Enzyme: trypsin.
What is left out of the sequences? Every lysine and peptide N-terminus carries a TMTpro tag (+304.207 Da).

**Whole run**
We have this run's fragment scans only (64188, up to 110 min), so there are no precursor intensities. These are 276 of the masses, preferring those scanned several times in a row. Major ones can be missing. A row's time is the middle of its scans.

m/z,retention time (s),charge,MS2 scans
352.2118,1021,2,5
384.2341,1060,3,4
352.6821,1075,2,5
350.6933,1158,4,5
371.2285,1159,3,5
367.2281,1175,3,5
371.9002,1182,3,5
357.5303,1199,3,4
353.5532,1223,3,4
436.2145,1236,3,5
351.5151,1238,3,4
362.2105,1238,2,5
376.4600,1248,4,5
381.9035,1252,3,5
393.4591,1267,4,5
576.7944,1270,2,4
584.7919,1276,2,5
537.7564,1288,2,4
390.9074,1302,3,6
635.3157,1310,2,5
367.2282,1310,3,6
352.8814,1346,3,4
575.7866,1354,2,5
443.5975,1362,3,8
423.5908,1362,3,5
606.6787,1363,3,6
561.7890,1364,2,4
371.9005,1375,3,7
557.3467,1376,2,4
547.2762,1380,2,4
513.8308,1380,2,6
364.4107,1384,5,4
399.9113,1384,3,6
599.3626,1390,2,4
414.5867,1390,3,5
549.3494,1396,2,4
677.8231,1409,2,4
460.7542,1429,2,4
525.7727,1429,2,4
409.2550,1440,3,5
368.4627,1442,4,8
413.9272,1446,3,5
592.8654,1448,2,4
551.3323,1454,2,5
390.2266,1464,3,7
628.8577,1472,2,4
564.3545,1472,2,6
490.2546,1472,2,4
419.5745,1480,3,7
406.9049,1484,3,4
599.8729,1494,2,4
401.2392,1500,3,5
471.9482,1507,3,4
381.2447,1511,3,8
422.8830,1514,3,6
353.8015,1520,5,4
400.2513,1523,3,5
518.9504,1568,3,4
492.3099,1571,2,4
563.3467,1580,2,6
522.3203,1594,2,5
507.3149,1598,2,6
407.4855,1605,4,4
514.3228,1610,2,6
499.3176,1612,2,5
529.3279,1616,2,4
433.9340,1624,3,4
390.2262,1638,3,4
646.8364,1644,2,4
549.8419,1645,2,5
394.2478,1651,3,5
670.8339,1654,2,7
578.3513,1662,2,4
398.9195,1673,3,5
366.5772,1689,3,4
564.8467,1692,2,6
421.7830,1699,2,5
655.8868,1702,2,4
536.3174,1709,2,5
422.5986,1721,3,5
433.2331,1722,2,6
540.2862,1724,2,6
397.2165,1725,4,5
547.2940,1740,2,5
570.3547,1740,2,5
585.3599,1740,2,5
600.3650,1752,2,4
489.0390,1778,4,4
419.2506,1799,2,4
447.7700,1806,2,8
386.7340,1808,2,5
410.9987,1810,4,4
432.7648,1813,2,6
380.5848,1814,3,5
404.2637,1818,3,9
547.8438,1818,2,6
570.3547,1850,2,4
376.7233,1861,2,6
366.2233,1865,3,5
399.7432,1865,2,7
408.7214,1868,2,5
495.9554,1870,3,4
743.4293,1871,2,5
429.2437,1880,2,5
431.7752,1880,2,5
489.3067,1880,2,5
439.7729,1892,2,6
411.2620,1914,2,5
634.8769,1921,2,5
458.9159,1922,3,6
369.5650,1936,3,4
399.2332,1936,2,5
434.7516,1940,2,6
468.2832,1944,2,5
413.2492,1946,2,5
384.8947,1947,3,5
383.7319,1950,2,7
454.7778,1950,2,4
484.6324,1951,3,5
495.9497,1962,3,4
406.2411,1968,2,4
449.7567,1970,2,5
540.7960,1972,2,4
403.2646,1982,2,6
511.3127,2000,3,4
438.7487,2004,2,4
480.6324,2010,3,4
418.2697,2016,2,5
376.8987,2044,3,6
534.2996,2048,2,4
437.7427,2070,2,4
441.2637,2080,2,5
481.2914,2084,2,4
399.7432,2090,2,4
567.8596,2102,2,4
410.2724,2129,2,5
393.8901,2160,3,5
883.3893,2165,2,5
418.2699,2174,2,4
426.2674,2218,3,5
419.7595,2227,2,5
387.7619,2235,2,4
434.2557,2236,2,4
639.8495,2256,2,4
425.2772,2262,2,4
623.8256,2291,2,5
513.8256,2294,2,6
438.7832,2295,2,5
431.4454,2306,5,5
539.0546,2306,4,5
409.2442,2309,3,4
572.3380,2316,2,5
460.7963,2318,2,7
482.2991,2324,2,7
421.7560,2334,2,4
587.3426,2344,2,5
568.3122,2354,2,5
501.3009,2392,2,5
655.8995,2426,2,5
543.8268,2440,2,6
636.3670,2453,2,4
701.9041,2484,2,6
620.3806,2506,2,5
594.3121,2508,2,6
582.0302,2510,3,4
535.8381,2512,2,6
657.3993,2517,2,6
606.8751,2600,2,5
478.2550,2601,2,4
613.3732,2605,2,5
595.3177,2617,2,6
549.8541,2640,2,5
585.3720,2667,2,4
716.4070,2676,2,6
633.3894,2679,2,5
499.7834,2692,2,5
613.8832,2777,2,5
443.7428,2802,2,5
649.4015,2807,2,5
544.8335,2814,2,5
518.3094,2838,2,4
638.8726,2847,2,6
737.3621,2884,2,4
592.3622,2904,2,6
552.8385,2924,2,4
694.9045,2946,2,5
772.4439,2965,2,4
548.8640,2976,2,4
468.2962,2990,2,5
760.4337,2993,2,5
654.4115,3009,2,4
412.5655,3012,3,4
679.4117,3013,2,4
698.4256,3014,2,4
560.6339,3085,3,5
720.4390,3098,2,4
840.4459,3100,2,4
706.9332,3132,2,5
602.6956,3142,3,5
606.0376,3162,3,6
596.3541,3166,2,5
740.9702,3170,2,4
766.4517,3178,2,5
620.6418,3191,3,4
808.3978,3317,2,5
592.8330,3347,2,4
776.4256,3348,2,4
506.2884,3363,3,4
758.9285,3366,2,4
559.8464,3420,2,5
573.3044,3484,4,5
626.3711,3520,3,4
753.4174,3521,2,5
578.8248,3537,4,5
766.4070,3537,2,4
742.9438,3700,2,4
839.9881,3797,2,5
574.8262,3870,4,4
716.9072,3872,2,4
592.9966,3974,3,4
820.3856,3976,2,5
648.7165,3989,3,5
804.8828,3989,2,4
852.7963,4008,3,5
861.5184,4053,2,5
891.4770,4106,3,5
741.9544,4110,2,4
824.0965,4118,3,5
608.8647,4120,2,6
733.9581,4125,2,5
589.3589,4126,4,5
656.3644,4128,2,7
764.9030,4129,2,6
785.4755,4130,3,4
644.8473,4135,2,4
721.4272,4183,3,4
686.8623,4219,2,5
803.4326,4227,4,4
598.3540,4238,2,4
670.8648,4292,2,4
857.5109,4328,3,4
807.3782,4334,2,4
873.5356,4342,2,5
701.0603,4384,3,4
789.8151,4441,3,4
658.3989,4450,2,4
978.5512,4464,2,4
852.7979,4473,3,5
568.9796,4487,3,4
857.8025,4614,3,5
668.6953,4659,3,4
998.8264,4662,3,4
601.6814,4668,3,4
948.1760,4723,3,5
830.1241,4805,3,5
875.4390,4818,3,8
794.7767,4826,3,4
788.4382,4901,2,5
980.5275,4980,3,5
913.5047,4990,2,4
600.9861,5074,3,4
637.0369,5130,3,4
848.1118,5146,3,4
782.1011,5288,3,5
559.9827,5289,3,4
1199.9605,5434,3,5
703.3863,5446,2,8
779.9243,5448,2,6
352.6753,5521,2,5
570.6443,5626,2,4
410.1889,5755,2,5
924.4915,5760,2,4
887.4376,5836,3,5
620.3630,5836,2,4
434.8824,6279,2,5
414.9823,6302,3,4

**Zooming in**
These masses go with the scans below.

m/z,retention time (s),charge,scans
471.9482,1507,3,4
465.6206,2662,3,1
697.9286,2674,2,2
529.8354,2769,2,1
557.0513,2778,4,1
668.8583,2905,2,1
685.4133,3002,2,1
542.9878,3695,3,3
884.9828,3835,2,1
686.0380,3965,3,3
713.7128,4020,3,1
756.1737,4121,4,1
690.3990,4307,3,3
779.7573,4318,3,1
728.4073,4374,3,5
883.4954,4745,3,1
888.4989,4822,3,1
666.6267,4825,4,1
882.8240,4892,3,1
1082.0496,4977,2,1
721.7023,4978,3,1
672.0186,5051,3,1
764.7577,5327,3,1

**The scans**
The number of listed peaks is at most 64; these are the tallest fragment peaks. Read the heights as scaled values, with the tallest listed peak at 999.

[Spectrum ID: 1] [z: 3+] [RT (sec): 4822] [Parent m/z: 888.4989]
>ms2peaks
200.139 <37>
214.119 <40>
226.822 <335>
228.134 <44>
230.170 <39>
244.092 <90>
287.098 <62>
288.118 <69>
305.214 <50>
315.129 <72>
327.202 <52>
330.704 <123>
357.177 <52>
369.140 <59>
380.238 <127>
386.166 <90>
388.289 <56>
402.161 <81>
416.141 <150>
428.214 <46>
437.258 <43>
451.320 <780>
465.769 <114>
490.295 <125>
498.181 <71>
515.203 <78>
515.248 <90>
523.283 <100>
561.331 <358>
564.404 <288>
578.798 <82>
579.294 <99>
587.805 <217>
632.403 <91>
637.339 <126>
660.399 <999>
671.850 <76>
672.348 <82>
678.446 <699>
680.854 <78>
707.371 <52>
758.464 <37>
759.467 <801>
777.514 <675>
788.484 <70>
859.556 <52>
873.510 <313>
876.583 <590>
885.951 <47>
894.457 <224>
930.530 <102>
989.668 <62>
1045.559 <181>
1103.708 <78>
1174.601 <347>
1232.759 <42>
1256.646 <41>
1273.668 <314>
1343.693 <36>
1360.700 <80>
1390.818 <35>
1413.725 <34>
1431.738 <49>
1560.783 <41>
Putative peptide: GQAVVNGDEVSAENIVVNLK (near certain)
Ions assigned:
660.399 b4
759.467 b5
451.320 y1
678.446 y3
777.514 y4
876.583 y5
561.331 b3
1174.601 b9
1273.668 b10
873.510 b6
564.404 y2
1045.559 b8
416.141 internal NGDE
490.295 b2
930.530 b7
632.403 a4
244.092 internal EN
386.166 internal VNGD
402.161 internal SAEN
1360.700 b11
1103.708 y7
315.129 internal AEN
288.118 internal SAE
989.668 y6
287.098 internal NGD
327.202 internal NIV
357.177 internal ENI
859.556 y5-NH3
305.214 whole tag
1431.738 b12
428.214 internal AENI
228.134 internal NI
1232.759 y8
1560.783 b13
1256.646 b10-NH3
214.119 internal VN
200.139 internal NI-CO
1390.818 y10
1413.725 b12-H2O

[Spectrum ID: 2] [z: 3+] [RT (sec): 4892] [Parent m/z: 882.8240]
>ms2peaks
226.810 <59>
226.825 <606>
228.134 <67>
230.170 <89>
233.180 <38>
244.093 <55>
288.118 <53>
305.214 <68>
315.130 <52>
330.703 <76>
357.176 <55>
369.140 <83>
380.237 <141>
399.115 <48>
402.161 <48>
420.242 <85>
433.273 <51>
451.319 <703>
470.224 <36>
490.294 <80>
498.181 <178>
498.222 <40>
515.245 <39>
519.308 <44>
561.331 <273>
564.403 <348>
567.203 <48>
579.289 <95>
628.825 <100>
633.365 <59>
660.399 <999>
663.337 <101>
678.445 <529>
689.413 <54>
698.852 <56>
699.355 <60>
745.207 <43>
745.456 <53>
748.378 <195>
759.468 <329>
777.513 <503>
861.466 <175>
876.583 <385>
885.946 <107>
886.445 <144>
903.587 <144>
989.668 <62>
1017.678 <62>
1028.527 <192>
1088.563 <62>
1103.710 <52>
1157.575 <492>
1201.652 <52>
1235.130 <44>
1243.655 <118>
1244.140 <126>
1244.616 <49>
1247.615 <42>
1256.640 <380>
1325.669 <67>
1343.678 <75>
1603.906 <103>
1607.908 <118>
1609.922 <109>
Against scan 1, this peptide measures about 17.02 Da lighter. The peaks in common include scan 1's b5, y1, y2, y3, y4, y5, y6 and y7. Moved by the same mass: scan 1's b8 to 1028.527, b9 to 1157.575, b10 to 1256.640, b11 to 1343.678.
Putative peptide: GQAVVN[-17.0265]GDEVSAENIVVNLK (likely)
Ions assigned:
660.399 b4
451.319 y1
678.445 y3
777.513 y4
1157.575 b9
876.583 y5
1256.640 b10
564.403 y2
759.468 b5
561.331 b3
1028.527 b8
369.140 internal VN[-17.0265]GD
490.294 b2
1343.678 b11
305.214 whole tag
1325.669 b11-H2O
228.134 internal NI
989.668 y6
244.093 internal EN
357.176 internal ENI
288.118 internal SAE
745.456 y11++
1103.710 y7
315.130 internal AEN
402.161 internal SAEN
399.115 internal N[-17.0265]GDE

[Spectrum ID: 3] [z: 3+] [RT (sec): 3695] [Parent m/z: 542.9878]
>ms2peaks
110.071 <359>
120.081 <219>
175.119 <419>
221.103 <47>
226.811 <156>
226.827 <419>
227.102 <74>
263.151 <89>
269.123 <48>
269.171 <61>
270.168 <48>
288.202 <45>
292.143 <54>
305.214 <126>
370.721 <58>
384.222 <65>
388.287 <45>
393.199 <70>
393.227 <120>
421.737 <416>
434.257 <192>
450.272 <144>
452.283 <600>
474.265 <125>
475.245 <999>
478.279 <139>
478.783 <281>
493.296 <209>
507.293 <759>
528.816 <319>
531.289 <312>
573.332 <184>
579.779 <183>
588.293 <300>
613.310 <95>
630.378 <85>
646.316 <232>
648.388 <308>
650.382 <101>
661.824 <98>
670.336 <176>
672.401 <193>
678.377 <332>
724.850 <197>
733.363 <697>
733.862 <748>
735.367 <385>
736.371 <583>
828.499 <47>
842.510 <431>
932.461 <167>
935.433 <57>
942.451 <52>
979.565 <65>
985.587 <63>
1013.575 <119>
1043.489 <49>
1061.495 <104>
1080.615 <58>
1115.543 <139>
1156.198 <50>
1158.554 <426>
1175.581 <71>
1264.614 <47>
Putative peptide: EITHGLVVGIER (near certain)
Ions assigned:
842.510 y8
175.119 y1
421.737 b5++
110.071 imm(H)
648.388 b3
672.401 y6
434.257 b1
573.332 y5
478.279 b6++
305.214 whole tag
474.265 y4
393.227 b4++
630.378 b3-H2O
979.565 y9
384.222 b4-H2O++
1080.615 y10
Looks chimeric with: FPEFRDENIR/3 at m/z 542.96, with y2 288.202, y4 531.289, y5 646.316, b3 678.377, y9 1175.581

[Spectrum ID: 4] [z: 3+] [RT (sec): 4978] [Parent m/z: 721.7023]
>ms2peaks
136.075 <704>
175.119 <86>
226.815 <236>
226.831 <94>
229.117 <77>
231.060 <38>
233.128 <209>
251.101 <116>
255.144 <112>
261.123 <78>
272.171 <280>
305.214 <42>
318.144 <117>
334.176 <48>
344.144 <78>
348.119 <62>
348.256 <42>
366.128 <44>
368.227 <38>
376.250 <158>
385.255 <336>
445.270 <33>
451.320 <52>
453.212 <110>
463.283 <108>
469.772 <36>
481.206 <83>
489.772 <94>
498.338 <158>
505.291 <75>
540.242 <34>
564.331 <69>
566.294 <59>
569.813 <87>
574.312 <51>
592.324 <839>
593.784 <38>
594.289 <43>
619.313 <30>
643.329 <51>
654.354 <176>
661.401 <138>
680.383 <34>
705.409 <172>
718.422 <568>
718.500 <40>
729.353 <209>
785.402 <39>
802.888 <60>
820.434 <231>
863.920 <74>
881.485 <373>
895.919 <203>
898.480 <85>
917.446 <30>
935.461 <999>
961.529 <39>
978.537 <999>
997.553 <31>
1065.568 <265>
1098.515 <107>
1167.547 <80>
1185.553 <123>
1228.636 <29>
Putative peptide: ASELDDYSPYGYLLPR (near certain)
Ions assigned:
978.537 y8
935.461 b6
592.324 b3
136.075 imm(Y)
718.422 y6
881.485 y7
385.255 y3
272.171 y2
1065.568 y9
820.434 b5
233.128 internal PY-CO
705.409 b4
376.250 b1
498.338 y4
661.401 y5
1185.553 b8
318.144 internal PYG
251.101 internal YS
255.144 y2-NH3
463.283 b2
1098.515 b7
489.772 y8++
175.119 y1
481.206 internal PYGY
1167.547 b8-H2O
344.144 internal LDD
261.123 internal PY
229.117 internal LD
564.331 a3
348.119 internal DYS-H2O
574.312 b3-H2O
334.176 internal GYL
366.128 internal DYS
594.289 internal PYGYL
348.256 a1
305.214 whole tag
231.060 internal DD
368.227 y3-NH3
445.270 b2-H2O
917.446 b6-H2O
1228.636 y10

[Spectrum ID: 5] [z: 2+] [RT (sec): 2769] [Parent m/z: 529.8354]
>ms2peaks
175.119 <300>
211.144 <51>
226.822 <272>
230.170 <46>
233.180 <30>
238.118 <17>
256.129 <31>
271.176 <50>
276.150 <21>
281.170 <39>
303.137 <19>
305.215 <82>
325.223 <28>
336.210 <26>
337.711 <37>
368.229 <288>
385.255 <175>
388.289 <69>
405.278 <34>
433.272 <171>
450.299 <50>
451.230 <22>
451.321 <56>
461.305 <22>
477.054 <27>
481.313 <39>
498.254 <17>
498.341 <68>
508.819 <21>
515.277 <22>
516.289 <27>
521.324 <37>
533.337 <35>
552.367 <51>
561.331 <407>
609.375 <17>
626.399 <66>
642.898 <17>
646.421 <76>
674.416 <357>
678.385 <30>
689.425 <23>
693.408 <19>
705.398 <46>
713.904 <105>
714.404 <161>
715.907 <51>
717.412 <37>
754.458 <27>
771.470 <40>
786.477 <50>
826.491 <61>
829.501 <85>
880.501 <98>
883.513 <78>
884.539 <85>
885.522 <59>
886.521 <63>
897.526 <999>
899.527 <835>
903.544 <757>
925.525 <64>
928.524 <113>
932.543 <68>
Putative peptide: unidentified

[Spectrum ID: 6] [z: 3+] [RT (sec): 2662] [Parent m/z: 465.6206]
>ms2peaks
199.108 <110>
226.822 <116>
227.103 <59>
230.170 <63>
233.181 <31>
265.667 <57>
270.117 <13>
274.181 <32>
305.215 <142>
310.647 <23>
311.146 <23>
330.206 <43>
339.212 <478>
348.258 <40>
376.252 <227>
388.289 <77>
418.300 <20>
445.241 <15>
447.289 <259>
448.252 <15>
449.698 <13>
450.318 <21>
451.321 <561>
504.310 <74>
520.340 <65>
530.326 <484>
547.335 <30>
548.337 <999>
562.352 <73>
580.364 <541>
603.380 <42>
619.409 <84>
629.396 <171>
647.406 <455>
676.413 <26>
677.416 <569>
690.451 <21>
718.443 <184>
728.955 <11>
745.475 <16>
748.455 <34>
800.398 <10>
Putative peptide: AATVAPEK (near certain)
Ions assigned:
548.337 b3
677.416 y3
451.321 y1
580.364 y2
530.326 b3-H2O
339.212 y3++
647.406 b4
447.289 b2
376.252 b1
718.443 b5
629.396 b4-H2O
305.215 whole tag
199.108 internal PE-CO
619.409 a4
562.352 y2-H2O
520.340 a3
227.103 internal PE
330.206 y3-H2O++
348.258 a1
748.455 y4
690.451 a5

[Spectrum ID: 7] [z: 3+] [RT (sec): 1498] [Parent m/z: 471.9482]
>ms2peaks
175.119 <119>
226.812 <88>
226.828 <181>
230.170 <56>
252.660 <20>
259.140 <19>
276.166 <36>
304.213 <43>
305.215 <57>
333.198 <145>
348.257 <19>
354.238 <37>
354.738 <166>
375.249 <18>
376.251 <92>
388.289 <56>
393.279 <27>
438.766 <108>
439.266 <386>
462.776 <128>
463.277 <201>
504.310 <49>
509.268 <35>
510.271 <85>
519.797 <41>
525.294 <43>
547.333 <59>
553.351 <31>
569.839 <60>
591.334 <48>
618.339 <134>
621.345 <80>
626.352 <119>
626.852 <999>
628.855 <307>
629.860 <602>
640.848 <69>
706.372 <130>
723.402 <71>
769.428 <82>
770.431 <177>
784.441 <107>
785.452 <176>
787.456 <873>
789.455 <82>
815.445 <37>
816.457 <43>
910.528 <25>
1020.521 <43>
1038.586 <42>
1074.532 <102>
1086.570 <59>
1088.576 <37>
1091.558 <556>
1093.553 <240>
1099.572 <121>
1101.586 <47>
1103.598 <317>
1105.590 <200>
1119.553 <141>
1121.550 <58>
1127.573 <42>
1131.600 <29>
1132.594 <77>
Putative peptide: AQSDKTR (very likely)
Ions assigned:
354.738 y3++
706.372 b4
175.119 y1
376.251 b1
569.839 b5++
305.215 whole tag
504.310 b2
1038.586 y6
519.797 y6++
276.166 y2
910.528 y5
348.257 a1
259.140 y2-NH3

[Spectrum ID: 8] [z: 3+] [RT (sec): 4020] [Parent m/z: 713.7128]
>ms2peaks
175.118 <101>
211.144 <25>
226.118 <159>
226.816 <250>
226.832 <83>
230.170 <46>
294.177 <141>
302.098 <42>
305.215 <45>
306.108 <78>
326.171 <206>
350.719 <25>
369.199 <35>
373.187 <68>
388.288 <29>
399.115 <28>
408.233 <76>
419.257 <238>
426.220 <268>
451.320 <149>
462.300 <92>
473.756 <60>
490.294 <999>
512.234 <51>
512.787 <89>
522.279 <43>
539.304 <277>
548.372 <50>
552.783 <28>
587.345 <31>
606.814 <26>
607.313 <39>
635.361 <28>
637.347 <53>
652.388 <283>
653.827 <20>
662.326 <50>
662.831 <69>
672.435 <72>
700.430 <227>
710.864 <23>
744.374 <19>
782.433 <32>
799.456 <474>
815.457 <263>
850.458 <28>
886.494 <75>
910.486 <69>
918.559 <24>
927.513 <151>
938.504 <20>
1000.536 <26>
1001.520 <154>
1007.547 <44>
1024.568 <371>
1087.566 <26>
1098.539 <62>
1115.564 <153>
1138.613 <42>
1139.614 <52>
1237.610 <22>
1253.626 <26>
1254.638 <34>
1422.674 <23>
Putative peptide: NAPIDADNPQFLLGGHR (near certain)
Ions assigned:
490.294 b2
799.456 y7
1024.568 y9
652.388 y6
539.304 y5
426.220 y4
815.457 b5
419.257 b1
700.430 b4
326.171 internal PID
226.118 internal PQ
1001.520 b7
1115.564 b8
927.513 y8
175.118 y1
462.300 a2
512.787 y9++
886.494 b6
672.435 a4
910.486 y8-NH3
373.187 internal PQF
1098.539 b8-NH3
1139.614 y10 isotope
512.234 internal PIDAD
305.215 whole tag
1007.547 y9-NH3
522.279 y5-NH3
1138.613 y10
302.098 internal DAD
369.199 y3
1254.638 y11 isotope
782.433 y7-NH3
587.345 b3
635.361 y6-NH3
1253.626 y11
1087.566 a8
211.144 internal PI
1422.674 y13-NH3

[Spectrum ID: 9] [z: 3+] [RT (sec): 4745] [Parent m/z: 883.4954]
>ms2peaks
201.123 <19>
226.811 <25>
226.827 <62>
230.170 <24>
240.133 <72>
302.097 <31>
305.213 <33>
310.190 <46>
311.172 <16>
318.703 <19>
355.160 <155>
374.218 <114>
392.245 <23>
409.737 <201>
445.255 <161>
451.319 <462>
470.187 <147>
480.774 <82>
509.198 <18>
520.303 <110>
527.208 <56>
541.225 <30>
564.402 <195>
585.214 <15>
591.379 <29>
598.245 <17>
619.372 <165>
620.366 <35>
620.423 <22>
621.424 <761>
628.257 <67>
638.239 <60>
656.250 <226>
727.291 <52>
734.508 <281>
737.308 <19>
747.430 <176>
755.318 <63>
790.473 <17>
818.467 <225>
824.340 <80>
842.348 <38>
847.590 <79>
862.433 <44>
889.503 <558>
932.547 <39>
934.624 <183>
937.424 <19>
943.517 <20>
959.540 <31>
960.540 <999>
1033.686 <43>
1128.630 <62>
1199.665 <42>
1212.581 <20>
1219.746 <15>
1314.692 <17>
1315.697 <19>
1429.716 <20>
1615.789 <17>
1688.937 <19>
Putative peptide: SQVQAAAPAADDGEVSLLGLK (near certain)
Ions assigned:
960.540 b7
621.424 y3
889.503 b6
451.319 y1
734.508 y4
818.467 b5
564.402 y2
934.624 y6
747.430 b4
619.372 b3
355.160 internal PAAD
470.187 internal PAADD
520.303 b2
847.590 y5
240.133 internal AAP
1128.630 b9
527.208 internal PAADDG
1033.686 y7
1199.665 b10
932.547 a7
305.213 whole tag
302.097 internal ADD
591.379 a3
392.245 b1
1429.716 b12
943.517 b7-NH3
1688.937 y14
1315.697 b11 isotope
201.123 internal SL
790.473 a5
1314.692 b11
1615.789 b14
311.172 internal AAAP
1219.746 y9

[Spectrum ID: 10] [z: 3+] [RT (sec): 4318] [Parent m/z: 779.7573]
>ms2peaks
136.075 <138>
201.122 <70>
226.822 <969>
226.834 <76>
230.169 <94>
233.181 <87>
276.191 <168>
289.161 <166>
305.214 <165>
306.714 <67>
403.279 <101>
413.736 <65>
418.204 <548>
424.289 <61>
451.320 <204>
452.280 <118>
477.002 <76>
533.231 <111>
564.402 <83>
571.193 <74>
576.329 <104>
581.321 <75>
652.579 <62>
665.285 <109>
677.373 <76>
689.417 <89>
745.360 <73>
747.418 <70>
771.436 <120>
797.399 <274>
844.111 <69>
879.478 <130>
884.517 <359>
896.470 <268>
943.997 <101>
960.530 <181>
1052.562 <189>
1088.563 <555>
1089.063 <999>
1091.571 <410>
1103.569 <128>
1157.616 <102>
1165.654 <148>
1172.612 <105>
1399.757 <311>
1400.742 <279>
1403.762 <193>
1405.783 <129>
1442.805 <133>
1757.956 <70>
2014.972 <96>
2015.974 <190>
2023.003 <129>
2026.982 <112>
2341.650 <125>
Putative peptide: FESEVYILSKDEGGR (near certain)
Ions assigned:
418.204 y4
797.399 b4
896.470 b5
1052.562 y7
960.530 b11++
289.161 y3
305.214 whole tag
1165.654 y8
136.075 imm(Y)
452.280 b1
533.231 y5
1172.612 b7
677.373 internal KDE
581.321 b2
424.289 a1

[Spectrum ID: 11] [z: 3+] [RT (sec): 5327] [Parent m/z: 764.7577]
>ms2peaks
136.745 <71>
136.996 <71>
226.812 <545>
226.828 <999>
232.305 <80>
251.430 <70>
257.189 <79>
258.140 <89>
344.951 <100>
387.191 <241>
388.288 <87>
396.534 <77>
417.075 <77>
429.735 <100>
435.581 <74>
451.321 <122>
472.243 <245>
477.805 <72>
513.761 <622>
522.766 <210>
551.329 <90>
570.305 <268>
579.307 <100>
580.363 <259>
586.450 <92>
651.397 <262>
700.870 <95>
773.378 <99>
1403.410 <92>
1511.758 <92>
Putative peptide: HSEDLGTLLEELAEK (near certain)
Ions assigned:
513.761 b7-H2O++
570.305 b8-H2O++
651.397 y3
580.363 y2
472.243 b6++
387.191 b4++
522.766 b7++
451.321 y1
579.307 b8++
773.378 b4

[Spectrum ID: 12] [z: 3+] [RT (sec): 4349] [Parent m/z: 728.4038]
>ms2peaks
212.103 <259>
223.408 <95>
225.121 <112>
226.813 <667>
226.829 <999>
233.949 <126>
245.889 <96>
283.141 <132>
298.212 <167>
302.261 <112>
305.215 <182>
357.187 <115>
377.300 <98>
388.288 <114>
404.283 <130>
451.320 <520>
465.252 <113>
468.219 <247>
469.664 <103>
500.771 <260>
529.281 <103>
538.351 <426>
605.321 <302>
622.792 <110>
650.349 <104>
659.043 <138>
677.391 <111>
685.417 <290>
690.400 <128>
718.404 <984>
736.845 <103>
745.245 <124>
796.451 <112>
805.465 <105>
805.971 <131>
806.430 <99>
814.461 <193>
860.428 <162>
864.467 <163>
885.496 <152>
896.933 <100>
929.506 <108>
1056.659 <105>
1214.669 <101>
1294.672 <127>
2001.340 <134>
Putative peptide: NGELPNAGQLAEFSK (near certain)
Ions assigned:
718.404 b4
451.320 y1
538.351 y2
605.321 b3
685.417 y3
468.219 internal PNAGQ
814.461 y4
305.215 whole tag
885.496 y5
283.141 internal PNA
796.451 y4-H2O
929.506 b6

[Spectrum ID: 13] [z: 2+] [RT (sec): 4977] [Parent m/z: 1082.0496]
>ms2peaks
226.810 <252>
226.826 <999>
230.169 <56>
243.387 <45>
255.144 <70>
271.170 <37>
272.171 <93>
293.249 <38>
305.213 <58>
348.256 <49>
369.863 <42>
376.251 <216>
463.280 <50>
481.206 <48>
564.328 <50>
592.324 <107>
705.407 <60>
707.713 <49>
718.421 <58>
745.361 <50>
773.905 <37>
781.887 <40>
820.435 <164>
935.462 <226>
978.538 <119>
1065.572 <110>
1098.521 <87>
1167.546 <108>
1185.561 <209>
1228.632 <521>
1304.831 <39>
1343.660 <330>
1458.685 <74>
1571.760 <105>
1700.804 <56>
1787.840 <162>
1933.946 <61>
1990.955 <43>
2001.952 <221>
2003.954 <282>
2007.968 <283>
Same neutral mass as scan 4, in a different charge state and at about the same time. The peaks in common include scan 4's b6, b7, b8, y2, y6, y8, y9 and y10.
Putative peptide: ASELDDYSPYGYLLPR (near certain)
Ions assigned:
1228.632 y10
1343.660 y11
935.462 b6
376.251 b1
1185.561 b8
820.435 b5
1787.840 y15
978.538 y8
1065.572 y9
1167.546 b8-H2O
592.324 b3
1571.760 y13
272.171 y2
1098.521 b7
1458.685 y12
255.144 y2-NH3
705.407 b4
305.213 whole tag
718.421 y6
1700.804 y14
463.280 b2
564.328 a3
348.256 a1
481.206 internal PYGY

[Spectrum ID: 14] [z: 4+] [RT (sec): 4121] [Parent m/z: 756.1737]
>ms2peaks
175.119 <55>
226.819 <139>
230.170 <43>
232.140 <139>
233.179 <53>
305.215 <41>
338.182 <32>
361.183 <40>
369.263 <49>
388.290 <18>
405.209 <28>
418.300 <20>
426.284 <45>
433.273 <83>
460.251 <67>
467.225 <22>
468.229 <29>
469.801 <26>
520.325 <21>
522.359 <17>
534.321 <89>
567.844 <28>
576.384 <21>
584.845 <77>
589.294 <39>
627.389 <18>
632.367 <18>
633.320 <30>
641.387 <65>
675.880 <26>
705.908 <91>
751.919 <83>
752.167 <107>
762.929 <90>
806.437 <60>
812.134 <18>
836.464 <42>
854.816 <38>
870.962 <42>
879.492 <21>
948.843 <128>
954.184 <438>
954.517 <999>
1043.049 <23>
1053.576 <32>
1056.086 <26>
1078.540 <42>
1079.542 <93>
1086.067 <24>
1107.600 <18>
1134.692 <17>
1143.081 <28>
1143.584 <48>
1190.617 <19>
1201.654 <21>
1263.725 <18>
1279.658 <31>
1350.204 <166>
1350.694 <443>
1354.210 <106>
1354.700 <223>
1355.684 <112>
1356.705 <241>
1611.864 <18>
Putative peptide: KNSETLENFSEKLEVEGR (near certain)
Ions assigned:
232.140 y2
752.167 parent-NH3++++ isotope
705.908 b7++
762.929 b8++
534.321 b4++
751.919 parent-NH3++++
584.845 b5++
460.251 y4
641.387 b6++
806.437 y11++
175.119 y1
369.263 b1++
1143.584 y17++ isotope
426.284 b2++
870.962 y12++
836.464 b9++
305.215 whole tag
361.183 y3
589.294 y5
854.816 b14+++
1143.081 y17++
567.844 y7++
469.801 b3++
675.880 y9++
1086.067 y16++
632.367 y8++
1611.864 y11
1263.725 y8

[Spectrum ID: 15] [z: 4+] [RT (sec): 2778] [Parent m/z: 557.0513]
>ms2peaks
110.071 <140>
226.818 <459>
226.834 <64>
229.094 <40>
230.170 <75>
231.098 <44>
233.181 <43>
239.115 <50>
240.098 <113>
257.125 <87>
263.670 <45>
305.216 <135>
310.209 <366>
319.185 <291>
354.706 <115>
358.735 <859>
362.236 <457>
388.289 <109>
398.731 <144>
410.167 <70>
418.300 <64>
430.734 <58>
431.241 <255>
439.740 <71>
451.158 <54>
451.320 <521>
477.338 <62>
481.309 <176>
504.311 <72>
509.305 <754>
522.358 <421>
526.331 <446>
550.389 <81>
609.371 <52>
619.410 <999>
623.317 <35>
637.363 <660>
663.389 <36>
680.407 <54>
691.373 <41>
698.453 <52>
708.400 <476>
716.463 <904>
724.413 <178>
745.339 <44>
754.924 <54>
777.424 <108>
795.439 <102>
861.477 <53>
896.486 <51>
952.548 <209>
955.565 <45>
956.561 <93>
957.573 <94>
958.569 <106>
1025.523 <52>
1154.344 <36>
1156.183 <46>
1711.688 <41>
Putative peptide: GFQASTEQQNNPPAK (near certain)
Ions assigned:
619.410 y3
716.463 y4
358.735 y4++
509.305 b2
637.363 b3
451.320 y1
708.400 b4
362.236 b1
522.358 y2
310.209 y3++
481.309 a2
305.216 whole tag
777.424 b5-H2O
795.439 b5
257.125 internal QQ
680.407 a4
698.453 y4-H2O
609.371 a3
1025.523 b7
896.486 b6
231.098 internal TE
691.373 b4-NH3
229.094 internal NN

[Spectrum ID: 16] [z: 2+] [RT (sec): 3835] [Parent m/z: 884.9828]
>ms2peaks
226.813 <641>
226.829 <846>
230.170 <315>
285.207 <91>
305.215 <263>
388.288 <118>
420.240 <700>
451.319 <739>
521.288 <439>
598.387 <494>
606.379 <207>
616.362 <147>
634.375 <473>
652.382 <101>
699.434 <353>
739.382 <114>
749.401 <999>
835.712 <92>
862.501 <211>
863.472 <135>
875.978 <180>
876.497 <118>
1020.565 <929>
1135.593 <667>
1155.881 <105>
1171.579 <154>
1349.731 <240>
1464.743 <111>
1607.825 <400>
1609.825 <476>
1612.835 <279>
Putative peptide: DTIN[+0.9840]GTYTFK (near certain)
Ions assigned:
749.401 b4
1020.565 y6
451.319 y1
420.240 b1
1135.593 y7
598.387 y2
634.375 b3
521.288 b2
699.434 y3
305.215 whole tag
1349.731 y9
862.501 y4
606.379 a3
875.978 parent-H2O++
1171.579 b8
616.362 b3-H2O

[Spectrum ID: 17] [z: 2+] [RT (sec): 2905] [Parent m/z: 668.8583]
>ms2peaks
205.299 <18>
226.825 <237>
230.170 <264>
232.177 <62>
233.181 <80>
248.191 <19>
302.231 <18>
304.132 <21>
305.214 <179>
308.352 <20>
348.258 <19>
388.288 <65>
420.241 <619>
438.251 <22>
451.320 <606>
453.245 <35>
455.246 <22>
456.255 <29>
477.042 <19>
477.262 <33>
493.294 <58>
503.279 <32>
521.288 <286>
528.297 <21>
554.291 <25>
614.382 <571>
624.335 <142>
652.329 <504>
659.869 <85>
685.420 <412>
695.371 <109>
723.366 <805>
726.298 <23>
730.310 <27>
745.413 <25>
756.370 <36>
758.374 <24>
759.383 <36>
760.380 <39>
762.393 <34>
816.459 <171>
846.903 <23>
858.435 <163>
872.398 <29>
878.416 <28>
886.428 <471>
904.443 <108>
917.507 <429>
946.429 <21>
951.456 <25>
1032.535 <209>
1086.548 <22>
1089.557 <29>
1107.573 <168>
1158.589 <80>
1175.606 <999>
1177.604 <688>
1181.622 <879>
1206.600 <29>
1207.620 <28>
Putative peptide: no confident match

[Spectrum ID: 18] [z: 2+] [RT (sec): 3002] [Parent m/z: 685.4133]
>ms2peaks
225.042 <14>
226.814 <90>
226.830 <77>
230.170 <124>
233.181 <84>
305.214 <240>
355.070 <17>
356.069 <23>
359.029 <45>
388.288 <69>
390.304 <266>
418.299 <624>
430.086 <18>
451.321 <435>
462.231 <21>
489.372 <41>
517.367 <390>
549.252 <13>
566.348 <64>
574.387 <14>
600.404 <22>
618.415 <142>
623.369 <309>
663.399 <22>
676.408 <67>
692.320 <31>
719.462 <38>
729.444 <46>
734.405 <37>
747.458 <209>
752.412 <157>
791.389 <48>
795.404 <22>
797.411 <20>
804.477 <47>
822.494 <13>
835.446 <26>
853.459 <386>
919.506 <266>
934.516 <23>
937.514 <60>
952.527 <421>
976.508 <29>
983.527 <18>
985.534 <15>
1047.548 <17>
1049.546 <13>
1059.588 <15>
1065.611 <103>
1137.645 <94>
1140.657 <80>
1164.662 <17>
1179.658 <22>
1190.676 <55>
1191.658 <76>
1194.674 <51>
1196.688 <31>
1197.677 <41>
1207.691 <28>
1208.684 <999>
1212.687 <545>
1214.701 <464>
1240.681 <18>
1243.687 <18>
Putative peptide: IVTEGDK (near certain)
Ions assigned:
418.299 b1
451.321 y1
952.527 y6
517.367 b2
853.459 y5
623.369 y3
919.506 b6
390.304 a1
305.214 whole tag
747.458 b4
752.412 y4
618.415 b3
676.408 parent-H2O++
566.348 y2
804.477 b5
729.444 b4-H2O
489.372 a2
719.462 a4
734.405 y4-H2O
835.446 y5-H2O
934.516 y6-H2O
600.404 b3-H2O

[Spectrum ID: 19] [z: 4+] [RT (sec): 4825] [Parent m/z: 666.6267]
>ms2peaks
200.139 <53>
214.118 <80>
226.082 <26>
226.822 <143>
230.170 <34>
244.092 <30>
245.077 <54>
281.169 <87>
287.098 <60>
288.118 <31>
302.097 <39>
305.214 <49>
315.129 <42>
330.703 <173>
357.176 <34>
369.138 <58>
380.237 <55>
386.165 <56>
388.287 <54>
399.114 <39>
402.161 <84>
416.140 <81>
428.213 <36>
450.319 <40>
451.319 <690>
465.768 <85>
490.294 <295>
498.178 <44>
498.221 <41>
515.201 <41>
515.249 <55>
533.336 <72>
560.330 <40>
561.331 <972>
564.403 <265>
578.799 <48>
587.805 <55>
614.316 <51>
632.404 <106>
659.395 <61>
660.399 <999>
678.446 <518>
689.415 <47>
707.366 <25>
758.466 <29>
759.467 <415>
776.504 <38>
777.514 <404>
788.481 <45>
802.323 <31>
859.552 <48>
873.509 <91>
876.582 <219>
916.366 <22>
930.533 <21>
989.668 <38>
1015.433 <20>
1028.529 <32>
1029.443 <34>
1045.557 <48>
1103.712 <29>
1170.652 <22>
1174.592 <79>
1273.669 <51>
Same neutral mass as scan 1, in a different charge state and at about the same time. The peaks in common include scan 1's b10, y1, y2, y3, y4, y5, y6 and y7.
Putative peptide: GQAVVNGDEVSAENIVVNLK (near certain)
Ions assigned:
660.399 b4
561.331 b3
451.319 y1
678.446 y3
759.467 b5
777.514 y4
490.294 b2
564.403 y2
876.582 y5
632.404 a4
873.509 b6
402.161 internal SAEN
416.140 internal NGDE
214.118 internal VN
1174.592 b9
533.336 a3
287.098 internal NGD
386.165 internal VNGD
245.077 internal DE
1273.669 b10
305.214 whole tag
1045.557 b8
859.552 y5-NH3
315.129 internal AEN
302.097 internal GDE
989.668 y6
428.213 internal AENI
357.176 internal ENI
1028.529 b8-NH3
288.118 internal SAE
244.092 internal EN
1103.712 y7
226.082 internal EN-H2O
930.533 b7

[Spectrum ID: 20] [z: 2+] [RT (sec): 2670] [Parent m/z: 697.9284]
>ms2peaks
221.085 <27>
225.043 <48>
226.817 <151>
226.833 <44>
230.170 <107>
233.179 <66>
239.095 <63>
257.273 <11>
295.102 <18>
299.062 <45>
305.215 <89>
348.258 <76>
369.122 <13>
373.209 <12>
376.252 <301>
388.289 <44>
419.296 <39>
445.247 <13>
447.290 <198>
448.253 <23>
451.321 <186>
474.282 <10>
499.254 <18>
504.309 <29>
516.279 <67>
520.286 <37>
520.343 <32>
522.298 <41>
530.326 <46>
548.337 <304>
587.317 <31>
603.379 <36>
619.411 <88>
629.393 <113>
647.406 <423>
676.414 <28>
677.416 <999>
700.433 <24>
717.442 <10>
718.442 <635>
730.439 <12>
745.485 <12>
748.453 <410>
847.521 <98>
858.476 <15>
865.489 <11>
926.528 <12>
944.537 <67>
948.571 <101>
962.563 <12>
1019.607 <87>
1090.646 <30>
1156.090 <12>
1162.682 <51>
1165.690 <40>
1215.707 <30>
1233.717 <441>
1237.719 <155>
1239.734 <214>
Same neutral mass as scan 6, in a different charge state and at about the same time. The peaks in common include that scan's b1, b2, b3, b4, b5, y1, y3 and y4.
Putative peptide: AATVAPEK (near certain)
Ions assigned:
677.416 y3
718.442 b5
647.406 b4
748.453 y4
548.337 b3
376.252 b1
447.290 b2
451.321 y1
629.393 b4-H2O
948.571 y6
847.521 y5
305.215 whole tag
619.411 a4
1019.607 y7
348.258 a1
944.537 b7
530.326 b3-H2O
419.296 a2
520.343 a3
700.433 b5-H2O
730.439 y4-H2O
926.528 b7-H2O

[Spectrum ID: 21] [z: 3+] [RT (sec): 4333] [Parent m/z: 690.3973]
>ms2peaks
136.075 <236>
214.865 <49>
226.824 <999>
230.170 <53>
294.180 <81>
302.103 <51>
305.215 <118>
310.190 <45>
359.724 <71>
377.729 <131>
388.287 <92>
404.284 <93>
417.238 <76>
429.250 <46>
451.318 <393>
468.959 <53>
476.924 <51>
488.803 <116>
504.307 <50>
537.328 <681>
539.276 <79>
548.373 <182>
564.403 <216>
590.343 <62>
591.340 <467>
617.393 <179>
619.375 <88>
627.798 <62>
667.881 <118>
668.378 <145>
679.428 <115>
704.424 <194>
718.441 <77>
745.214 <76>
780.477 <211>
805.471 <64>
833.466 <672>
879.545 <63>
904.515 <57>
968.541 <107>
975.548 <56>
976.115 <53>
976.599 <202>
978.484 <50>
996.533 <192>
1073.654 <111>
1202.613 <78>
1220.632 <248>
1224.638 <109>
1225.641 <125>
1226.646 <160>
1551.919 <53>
Putative peptide: TGQIEYPPVTDLK (near certain)
Ions assigned:
537.328 y7++
833.466 b5
591.340 b3
451.318 y1
136.075 imm(Y)
564.403 y2
780.477 y4
976.599 y6
704.424 b4
996.533 b6
305.215 whole tag
488.803 y6++
679.428 y3
1073.654 y7
968.541 a6
294.180 internal PPV
805.471 a5
879.545 y5

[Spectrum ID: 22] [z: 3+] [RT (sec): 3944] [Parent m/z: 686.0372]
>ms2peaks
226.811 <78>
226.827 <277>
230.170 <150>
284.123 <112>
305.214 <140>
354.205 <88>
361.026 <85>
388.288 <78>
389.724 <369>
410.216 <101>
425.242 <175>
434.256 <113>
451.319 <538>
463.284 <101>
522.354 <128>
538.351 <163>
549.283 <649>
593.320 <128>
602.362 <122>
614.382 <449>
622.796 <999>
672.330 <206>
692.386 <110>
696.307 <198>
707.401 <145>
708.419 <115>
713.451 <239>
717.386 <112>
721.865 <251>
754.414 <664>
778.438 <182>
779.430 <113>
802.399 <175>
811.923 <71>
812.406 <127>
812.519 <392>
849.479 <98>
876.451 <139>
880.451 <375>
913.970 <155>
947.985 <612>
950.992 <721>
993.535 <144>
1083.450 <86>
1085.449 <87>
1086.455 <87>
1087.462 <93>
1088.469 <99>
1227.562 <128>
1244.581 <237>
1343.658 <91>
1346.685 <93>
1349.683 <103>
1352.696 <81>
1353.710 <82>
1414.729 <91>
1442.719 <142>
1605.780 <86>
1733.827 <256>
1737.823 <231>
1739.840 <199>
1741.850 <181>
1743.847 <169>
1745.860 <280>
Putative peptide: EDNRYFDVVYK (near certain)
Ions assigned:
622.796 b7++
754.414 y9++
549.283 b2
451.319 y1
614.382 y2
812.519 y4
721.865 b9++
713.451 y3
1244.581 b7
672.330 b8++
802.399 b4-NH3
1442.719 b9
305.214 whole tag
1227.562 b7-NH3
434.256 b1
410.216 b4++
1414.729 a9
1343.658 b8
1605.780 b10
811.923 y10++
Looks chimeric with: GTPFAAQVAAEDAAK/3 at m/z 685.72, with b2 463.284, y2 522.354, b4 707.401, y4 708.419, b5 778.438, b6 849.479

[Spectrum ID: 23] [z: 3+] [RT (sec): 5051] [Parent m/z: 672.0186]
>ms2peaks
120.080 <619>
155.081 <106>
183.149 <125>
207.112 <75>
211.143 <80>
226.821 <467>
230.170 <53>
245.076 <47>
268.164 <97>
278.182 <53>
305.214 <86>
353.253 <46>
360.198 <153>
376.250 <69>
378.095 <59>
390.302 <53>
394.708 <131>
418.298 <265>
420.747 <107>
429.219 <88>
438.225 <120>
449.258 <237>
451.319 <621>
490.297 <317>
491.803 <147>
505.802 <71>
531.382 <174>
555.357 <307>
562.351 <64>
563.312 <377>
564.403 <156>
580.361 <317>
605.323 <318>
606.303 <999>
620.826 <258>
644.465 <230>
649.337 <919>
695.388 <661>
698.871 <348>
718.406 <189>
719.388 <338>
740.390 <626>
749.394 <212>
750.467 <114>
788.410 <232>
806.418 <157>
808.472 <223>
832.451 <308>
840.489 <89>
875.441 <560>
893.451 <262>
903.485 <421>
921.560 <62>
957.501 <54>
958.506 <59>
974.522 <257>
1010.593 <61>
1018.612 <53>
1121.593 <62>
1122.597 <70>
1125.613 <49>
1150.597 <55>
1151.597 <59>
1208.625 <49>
Putative peptide: ADDLSSFAANLDTTLR (near certain)
Ions assigned:
606.303 b3
120.080 imm(F)
875.441 b6-H2O
903.485 y8
719.388 b4
605.323 y5
490.297 y4
832.451 y7
893.451 b6
974.522 y9
788.410 b5-H2O
718.406 y6
806.418 b5
305.214 whole tag
1122.597 y10 isotope
376.250 b1
1121.593 y10
958.506 y9-NH3 isotope
957.501 y9-NH3
1208.625 y11

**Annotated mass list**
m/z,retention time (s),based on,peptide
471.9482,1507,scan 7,AQSDKTR
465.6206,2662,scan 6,AATVAPEK
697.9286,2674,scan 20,AATVAPEK
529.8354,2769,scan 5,unknown
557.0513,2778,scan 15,GFQASTEQQNNPPAK
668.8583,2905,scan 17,unknown
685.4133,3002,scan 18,IVTEGDK
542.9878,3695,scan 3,EITHGLVVGIER
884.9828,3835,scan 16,DTIN[+0.9840]GTYTFK
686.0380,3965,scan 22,EDNRYFDVVYK
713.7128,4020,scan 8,NAPIDADNPQFLLGGHR
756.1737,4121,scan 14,KNSETLENFSEKLEVEGR
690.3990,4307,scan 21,TGQIEYPPVTDLK
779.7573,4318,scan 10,FESEVYILSKDEGGR
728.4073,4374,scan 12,NGELPNAGQLAEFSK
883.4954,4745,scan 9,SQVQAAAPAADDGEVSLLGLK
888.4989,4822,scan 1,GQAVVNGDEVSAENIVVNLK
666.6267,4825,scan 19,GQAVVNGDEVSAENIVVNLK
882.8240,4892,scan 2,GQAVVN[-17.0265]GDEVSAENIVVNLK (uncertain)
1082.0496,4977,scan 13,ASELDDYSPYGYLLPR
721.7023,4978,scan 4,ASELDDYSPYGYLLPR
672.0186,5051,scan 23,ADDLSSFAANLDTTLR
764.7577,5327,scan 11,HSEDLGTLLEELAEK